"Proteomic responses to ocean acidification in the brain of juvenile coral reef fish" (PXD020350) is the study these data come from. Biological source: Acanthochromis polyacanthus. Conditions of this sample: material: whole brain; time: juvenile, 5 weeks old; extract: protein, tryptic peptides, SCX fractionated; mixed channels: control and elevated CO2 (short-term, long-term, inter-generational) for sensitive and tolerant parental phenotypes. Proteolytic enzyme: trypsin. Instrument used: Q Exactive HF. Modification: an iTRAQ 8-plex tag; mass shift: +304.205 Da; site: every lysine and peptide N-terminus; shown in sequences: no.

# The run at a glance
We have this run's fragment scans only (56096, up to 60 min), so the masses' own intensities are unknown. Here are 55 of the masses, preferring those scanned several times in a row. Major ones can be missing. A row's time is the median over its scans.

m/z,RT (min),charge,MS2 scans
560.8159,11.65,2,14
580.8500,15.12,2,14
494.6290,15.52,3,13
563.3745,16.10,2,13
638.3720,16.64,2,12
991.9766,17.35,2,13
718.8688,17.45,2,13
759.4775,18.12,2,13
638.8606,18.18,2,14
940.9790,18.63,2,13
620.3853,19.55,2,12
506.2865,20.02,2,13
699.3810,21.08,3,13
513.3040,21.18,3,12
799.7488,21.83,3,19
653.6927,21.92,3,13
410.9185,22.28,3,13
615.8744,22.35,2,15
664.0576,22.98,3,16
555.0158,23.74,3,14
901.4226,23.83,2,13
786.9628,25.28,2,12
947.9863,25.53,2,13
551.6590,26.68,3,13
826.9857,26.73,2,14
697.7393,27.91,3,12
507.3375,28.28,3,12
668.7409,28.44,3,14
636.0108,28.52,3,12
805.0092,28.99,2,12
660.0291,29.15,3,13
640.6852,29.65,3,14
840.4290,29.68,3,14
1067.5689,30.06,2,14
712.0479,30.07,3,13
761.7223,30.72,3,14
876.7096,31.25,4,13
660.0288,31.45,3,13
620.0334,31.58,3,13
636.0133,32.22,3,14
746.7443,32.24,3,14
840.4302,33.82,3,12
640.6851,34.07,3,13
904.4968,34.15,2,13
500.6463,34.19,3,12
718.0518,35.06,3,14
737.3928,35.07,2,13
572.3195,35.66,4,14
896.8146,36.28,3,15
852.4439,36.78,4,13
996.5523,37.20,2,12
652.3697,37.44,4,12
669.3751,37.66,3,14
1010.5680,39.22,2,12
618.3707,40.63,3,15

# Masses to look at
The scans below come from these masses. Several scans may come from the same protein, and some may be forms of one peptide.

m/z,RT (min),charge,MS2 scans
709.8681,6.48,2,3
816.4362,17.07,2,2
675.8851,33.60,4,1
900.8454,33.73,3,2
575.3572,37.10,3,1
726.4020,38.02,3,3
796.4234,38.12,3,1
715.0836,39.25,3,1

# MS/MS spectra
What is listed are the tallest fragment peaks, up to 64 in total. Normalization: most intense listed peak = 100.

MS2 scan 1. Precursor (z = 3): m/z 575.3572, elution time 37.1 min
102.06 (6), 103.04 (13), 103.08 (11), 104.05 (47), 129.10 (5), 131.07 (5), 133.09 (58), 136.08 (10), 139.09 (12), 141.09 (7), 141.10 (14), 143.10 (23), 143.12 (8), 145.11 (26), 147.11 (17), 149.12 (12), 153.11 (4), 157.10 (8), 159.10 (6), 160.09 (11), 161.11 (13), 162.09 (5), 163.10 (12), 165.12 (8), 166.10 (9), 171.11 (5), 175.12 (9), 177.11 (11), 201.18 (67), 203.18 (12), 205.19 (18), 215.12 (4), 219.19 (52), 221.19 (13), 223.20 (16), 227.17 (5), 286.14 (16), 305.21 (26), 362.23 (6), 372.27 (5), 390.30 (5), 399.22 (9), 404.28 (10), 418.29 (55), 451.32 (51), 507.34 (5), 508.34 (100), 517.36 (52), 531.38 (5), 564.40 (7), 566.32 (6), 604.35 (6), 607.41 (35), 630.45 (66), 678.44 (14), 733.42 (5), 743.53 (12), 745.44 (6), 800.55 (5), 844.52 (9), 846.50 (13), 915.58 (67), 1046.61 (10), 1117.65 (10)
ID: LVLLGDMAVGK, confident
Fragment annotation:
ion	m/z
M immonium	104.05
int(VG-CO)	129.10
int(LG-CO)	143.12
int(VG)	157.10
int(LG)	171.11
int(LL)	227.17
int(LGD)	286.14
whole tag	305.21
a1	390.30
int(LLGD)	399.22
b1	418.29
y1	451.32
y2	508.34
b2	517.36
y9²⁺	604.35
y3	607.41
b3	630.45
y4	678.44
b4	743.53
b5	800.55
b6	915.58
b7	1046.61
b8	1117.65

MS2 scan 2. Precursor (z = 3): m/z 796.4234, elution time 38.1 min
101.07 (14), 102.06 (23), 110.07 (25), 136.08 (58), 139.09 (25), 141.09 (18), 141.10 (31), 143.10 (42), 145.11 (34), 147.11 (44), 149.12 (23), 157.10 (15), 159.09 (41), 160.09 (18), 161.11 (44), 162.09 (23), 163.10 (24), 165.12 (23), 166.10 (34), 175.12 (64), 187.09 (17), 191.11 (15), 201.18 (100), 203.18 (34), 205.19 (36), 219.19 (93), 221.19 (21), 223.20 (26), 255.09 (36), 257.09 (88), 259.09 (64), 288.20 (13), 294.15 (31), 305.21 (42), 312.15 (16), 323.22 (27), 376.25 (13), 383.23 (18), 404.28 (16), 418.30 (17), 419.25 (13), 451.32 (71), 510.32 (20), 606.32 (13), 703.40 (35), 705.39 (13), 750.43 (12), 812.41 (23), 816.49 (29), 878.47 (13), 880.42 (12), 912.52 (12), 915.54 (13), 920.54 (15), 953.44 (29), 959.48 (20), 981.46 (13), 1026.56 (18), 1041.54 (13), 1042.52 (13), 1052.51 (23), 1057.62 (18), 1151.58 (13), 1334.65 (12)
ID: GAQAAIVVYDITNEESFVR as its M+1 isotope, likely
Fragment annotation:
ion	m/z
Q immonium	101.07
E immonium	102.06
Y immonium	136.08
y1	175.12
whole tag	305.21
b5	703.40
b6	816.49
y7	880.42
y8	981.46

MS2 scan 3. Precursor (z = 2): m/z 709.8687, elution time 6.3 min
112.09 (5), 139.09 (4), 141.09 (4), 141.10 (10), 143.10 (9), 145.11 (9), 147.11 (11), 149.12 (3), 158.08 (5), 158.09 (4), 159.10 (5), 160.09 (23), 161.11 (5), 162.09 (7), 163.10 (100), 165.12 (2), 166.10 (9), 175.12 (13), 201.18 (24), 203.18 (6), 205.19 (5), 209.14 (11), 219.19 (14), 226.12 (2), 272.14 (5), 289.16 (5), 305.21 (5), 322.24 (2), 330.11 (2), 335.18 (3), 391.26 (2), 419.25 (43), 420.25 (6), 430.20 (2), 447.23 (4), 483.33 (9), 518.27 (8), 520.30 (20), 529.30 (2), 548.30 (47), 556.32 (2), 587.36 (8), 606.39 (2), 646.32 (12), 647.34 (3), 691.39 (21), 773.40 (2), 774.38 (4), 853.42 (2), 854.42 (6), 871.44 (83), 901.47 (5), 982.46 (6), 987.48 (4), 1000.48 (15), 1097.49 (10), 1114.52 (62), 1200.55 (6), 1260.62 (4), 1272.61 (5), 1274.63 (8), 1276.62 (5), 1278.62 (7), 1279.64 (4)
ID: NEPQGAAGTGGR, confident
Fragment annotation:
ion	m/z
R-NH3 immonium	112.09
y1-NH3	158.09
y1	175.12
y3-NH3	272.14
y3	289.16
whole tag	305.21
a1	391.26
b1	419.25
y5-NH3	430.20
y5	447.23
y6	518.27
a2	520.30
b2	548.30
y8	646.32
b4	773.40
y9	774.38
y10-H2O	853.42
y10-NH3	854.42
y10	871.44
b6	901.47
y11-H2O	982.46
y11	1000.48

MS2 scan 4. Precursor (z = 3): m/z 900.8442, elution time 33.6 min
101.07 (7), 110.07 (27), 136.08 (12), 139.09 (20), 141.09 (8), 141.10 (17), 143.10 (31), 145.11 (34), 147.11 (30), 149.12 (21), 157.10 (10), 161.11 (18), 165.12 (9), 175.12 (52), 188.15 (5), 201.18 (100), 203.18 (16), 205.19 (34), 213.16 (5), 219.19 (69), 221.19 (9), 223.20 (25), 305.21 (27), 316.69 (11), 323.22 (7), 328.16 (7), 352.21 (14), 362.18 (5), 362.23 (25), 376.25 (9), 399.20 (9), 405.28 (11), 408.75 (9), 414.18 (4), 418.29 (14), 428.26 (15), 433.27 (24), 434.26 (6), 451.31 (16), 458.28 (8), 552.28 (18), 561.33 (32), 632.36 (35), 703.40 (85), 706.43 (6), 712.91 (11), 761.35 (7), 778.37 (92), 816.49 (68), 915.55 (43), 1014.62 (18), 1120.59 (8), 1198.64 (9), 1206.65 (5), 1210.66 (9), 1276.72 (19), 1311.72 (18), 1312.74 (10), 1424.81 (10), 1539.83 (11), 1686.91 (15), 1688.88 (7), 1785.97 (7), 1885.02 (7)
ID: GAQAAIVVFDITKPETFER, confident
Fragment annotation:
ion	m/z
Q immonium	101.07
y1	175.12
int(IV)	213.16
whole tag	305.21
b1	362.23
a2	405.28
b2	433.27
y4	552.28
b3	561.33
b4	632.36
b5	703.40
y9²⁺	712.91
y6-NH3	761.35
y6	778.37
b6	816.49
b7	915.55
b8	1014.62
y7	1210.66
b10	1276.72
y8	1311.72
y9	1424.81
y10	1539.83
y11	1686.91
y12	1785.97
y13	1885.02

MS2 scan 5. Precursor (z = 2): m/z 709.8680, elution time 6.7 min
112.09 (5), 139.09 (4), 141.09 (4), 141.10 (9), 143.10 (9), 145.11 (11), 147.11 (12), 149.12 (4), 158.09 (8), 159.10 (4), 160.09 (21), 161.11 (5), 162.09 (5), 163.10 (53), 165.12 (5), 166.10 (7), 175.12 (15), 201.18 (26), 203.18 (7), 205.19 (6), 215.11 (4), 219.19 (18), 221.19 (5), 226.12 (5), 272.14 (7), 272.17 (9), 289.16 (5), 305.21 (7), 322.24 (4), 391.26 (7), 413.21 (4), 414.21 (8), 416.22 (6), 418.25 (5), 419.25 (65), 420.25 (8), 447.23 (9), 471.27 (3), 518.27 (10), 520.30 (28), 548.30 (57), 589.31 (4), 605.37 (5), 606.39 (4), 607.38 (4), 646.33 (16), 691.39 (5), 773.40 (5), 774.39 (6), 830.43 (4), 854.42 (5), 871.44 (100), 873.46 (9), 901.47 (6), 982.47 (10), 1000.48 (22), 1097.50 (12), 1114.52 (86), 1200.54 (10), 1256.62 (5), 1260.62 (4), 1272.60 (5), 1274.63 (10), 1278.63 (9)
The same precursor as scan 3 and at about the same time. The peaks in common include scan 3's y1, y3, y5, y6, y8, y9, y10 and y11.
ID: NEPQGAAGTGGR, confident
Fragment annotation:
ion	m/z
R-NH3 immonium	112.09
y1-NH3	158.09
y1	175.12
y2-NH3	215.11
int(PQ)	226.12
y3-NH3	272.14
y3	289.16
whole tag	305.21
a1	391.26
b1	419.25
y5	447.23
y6	518.27
a2	520.30
b2	548.30
y7	589.31
y8	646.33
b4	773.40
y9	774.39
b5	830.43
y10-NH3	854.42
y10	871.44
b6	901.47
y11-H2O	982.47
y11	1000.48

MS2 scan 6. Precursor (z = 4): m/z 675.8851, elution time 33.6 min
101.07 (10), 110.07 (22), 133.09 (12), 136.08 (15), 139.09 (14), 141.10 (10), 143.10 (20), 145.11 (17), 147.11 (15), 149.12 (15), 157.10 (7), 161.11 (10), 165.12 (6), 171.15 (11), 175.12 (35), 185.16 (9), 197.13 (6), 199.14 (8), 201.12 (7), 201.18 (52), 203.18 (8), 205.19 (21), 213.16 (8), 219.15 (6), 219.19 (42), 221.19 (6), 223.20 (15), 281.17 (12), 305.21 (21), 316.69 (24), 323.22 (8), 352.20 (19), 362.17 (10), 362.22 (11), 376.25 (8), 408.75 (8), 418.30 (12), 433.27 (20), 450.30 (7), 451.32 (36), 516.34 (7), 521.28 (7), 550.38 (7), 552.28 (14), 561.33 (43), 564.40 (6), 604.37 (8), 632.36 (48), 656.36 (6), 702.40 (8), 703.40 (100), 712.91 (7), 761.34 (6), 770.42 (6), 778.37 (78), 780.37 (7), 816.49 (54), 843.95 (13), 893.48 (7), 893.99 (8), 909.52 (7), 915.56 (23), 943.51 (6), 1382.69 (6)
Same neutral mass as scan 4, at another charge and at about the same time. The peaks in common include that scan's b4, b5, b6, b7, y1, y4, y6 and y9²⁺.
ID: GAQAAIVVFDITKPETFER, confident
Fragment annotation:
ion	m/z
Q immonium	101.07
int(VV-CO)	171.15
y1	175.12
int(IV-CO)	185.16
int(VV)	199.14
int(IV)	213.16
whole tag	305.21
int(VFD)	362.17
b2	433.27
y4	552.28
b3	561.33
a4	604.37
b4	632.36
y8²⁺	656.36
b5	703.40
y9²⁺	712.91
y6-NH3	761.34
y10²⁺	770.42
y6	778.37
b6	816.49
y11²⁺	843.95
y12²⁺	893.48
y12²⁺ 13C	893.99
b7	915.56

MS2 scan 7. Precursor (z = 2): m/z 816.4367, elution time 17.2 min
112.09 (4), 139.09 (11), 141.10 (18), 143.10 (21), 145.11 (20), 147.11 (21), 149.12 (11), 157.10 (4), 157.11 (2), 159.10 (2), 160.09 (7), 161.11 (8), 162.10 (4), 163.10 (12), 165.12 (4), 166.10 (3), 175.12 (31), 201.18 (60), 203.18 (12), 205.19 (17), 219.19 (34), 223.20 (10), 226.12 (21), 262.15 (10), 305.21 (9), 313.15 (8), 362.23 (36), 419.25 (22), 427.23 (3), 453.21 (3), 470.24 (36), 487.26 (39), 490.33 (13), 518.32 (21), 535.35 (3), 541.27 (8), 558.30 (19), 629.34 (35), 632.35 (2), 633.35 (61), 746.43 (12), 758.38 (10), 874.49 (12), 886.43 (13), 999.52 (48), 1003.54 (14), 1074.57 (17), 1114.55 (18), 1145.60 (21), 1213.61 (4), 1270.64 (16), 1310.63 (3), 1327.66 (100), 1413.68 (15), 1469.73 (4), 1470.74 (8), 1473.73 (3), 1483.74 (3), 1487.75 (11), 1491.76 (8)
ID: GGVDLQEAAPQSR, confident
Fragment annotation:
ion	m/z
R-NH3 immonium	112.09
int(GV)	157.10
y1-H2O	157.11
y1	175.12
int(PQ)	226.12
y2	262.15
whole tag	305.21
int(PQS)	313.15
b1	362.23
b2	419.25
y4-NH3	470.24
y4	487.26
a3	490.33
b3	518.32
y5-NH3	541.27
y5	558.30
y6	629.34
b4	633.35
b5	746.43
y7	758.38
b6	874.49
y8	886.43
y9	999.52
b7	1003.54
b8	1074.57
y10	1114.55
b9	1145.60
y11	1213.61
y12	1270.64

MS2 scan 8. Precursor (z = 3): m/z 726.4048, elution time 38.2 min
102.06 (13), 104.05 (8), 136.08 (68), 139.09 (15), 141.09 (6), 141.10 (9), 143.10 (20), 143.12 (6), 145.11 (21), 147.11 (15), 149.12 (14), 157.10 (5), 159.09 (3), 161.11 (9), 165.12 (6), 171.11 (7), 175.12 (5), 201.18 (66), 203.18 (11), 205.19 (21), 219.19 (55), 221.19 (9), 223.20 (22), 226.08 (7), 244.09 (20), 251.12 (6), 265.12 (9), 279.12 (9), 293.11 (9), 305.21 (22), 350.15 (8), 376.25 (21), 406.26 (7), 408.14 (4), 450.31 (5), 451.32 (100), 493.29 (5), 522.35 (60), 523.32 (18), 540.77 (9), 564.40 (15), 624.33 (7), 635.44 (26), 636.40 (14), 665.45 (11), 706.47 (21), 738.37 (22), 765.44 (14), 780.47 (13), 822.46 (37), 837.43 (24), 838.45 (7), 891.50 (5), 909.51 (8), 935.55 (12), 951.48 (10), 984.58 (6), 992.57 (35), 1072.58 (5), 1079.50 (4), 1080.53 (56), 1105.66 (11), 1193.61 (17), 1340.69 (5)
ID: TSMNVNEIFMAIAK, probable / TAM[Oxidation]NVNEIFMAIAK, unlikely
Fragment annotation, assuming the first:
ion	m/z
E immonium	102.06
M immonium	104.05
whole tag	305.21
int(FMA)	350.15
b1	406.26
y1	451.32
b2	493.29
y2	522.35
b3	624.33
y3	635.44
y4	706.47
b4	738.37
b5	837.43
b6	951.48
y6	984.58
b7	1080.53
b8	1193.61
b9	1340.69

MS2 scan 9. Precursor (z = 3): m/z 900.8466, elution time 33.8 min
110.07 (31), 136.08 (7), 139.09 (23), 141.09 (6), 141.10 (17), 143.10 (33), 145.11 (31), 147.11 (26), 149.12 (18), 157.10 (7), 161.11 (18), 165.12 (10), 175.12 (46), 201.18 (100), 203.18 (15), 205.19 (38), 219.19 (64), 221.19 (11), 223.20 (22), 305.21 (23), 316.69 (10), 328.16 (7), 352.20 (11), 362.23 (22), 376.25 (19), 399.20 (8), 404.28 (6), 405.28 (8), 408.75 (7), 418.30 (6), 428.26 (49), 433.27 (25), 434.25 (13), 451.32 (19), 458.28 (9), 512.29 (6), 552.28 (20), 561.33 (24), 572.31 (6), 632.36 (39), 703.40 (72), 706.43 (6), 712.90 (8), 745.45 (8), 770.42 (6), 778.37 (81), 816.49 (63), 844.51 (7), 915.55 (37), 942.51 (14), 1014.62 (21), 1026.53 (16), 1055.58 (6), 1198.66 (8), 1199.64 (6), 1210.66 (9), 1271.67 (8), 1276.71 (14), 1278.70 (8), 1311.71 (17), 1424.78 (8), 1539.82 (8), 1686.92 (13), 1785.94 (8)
The same neutral mass as scan 6, in a different charge state and at about the same time. The peaks in common include that scan's b5, b6, b7, y1, y4, y6, y9²⁺ and y10²⁺.
ID: GAQAAIVVFDITKPETFER, confident
Fragment annotation:
ion	m/z
y1	175.12
whole tag	305.21
b1	362.23
a2	405.28
b2	433.27
y4	552.28
b3	561.33
b4	632.36
b5	703.40
y9²⁺	712.90
y10²⁺	770.42
y6	778.37
b6	816.49
b7	915.55
b8	1014.62
y7	1210.66
b10	1276.71
y8	1311.71
y9	1424.78
y10	1539.82
y12	1785.94

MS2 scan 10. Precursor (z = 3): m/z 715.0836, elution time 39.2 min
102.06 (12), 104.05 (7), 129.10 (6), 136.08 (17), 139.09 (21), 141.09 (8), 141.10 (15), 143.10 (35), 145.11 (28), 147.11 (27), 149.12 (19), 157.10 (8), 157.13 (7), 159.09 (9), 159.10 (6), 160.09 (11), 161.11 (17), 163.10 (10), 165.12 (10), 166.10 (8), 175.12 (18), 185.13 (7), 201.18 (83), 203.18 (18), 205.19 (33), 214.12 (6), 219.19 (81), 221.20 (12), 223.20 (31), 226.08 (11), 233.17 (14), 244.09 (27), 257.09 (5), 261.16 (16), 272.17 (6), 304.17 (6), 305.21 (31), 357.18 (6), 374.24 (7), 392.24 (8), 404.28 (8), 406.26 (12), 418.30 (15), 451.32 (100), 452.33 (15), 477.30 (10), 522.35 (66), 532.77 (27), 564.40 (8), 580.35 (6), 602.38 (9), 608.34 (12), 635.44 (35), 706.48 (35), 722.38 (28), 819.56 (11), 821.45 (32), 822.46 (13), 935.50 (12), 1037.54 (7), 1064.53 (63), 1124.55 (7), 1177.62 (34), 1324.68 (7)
ID: TAMNVNELFLAIAK, confident
Fragment annotation:
ion	m/z
E immonium	102.06
M immonium	104.05
whole tag	305.21
int(NEL)	357.18
b1	406.26
y1	451.32
b2	477.30
y2	522.35
b3	608.34
y3	635.44
y4	706.48
b4	722.38
y5	819.56
b5	821.45
b6	935.50
b7	1064.53
b8	1177.62
b9	1324.68

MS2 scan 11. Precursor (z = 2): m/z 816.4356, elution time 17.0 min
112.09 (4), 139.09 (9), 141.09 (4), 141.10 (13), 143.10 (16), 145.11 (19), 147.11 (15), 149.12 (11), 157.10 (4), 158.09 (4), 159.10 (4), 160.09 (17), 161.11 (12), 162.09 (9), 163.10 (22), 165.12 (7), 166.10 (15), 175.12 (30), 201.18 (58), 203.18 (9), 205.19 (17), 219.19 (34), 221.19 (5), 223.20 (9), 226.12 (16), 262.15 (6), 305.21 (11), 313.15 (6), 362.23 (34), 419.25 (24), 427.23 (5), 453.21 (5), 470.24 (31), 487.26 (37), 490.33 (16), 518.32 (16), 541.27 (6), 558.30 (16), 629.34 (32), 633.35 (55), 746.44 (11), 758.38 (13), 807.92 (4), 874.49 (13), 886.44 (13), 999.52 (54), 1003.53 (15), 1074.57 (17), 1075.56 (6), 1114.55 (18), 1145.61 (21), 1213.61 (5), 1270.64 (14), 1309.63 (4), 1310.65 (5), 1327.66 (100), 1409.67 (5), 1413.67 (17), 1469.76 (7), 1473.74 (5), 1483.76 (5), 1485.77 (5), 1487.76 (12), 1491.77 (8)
Same precursor as scan 7 and at about the same time. Recurring here: scan 7's y5, y6, y7, y8, y9, y10, y11 and y12.
ID: GGVDLQEAAPQSR, confident
Fragment annotation:
ion	m/z
R-NH3 immonium	112.09
int(GV)	157.10
y1-NH3	158.09
y1	175.12
int(PQ)	226.12
y2	262.15
whole tag	305.21
int(PQS)	313.15
b1	362.23
b2	419.25
y4-NH3	470.24
y4	487.26
a3	490.33
b3	518.32
y5-NH3	541.27
y5	558.30
y6	629.34
b4	633.35
b5	746.44
y7	758.38
prec-NH3²⁺	807.92
b6	874.49
y8	886.44
y9	999.52
b7	1003.53
b8	1074.57
y10	1114.55
b9	1145.61
y11	1213.61
y12	1270.64

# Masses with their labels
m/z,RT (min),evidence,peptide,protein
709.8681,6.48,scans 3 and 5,NEPQGAAGTGGR,a variant or close relative of small monomeric GTPase (A0A3Q1FL43)
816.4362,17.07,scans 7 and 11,GGVDLQEAAPQSR,a variant or close relative of small monomeric GTPase (A0A3Q1FL43)
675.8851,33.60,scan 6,GAQAAIVVFDITKPETFER,a variant or close relative of small monomeric GTPase (A0A3Q1FL43)
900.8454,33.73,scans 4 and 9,GAQAAIVVFDITKPETFER,a variant or close relative of small monomeric GTPase (A0A3Q1FL43)
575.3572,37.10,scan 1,LVLLGDMAVGK,a variant or close relative of small monomeric GTPase (A0A3Q1FL43)
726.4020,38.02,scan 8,TSMNVNEIFMAIAK,a variant or close relative of small monomeric GTPase (A0A3Q1FL43)
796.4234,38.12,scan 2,GAQAAIVVYDITNEESFVR as its M+1 isotope (uncertain),"a variant or close relative of small monomeric GTPase (A0A3Q1FL43), if the peptide is right"
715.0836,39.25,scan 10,TAMNVNELFLAIAK,a variant or close relative of small monomeric GTPase (A0A3Q1FL43)

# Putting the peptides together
- Scans 1, 3, 4, 5, 6, 7, 8, 9, 10 and 11: 6 peptides of small monomeric GTPase (A0A3Q1FL43) or of its close relatives. Scan 2 may belong here too.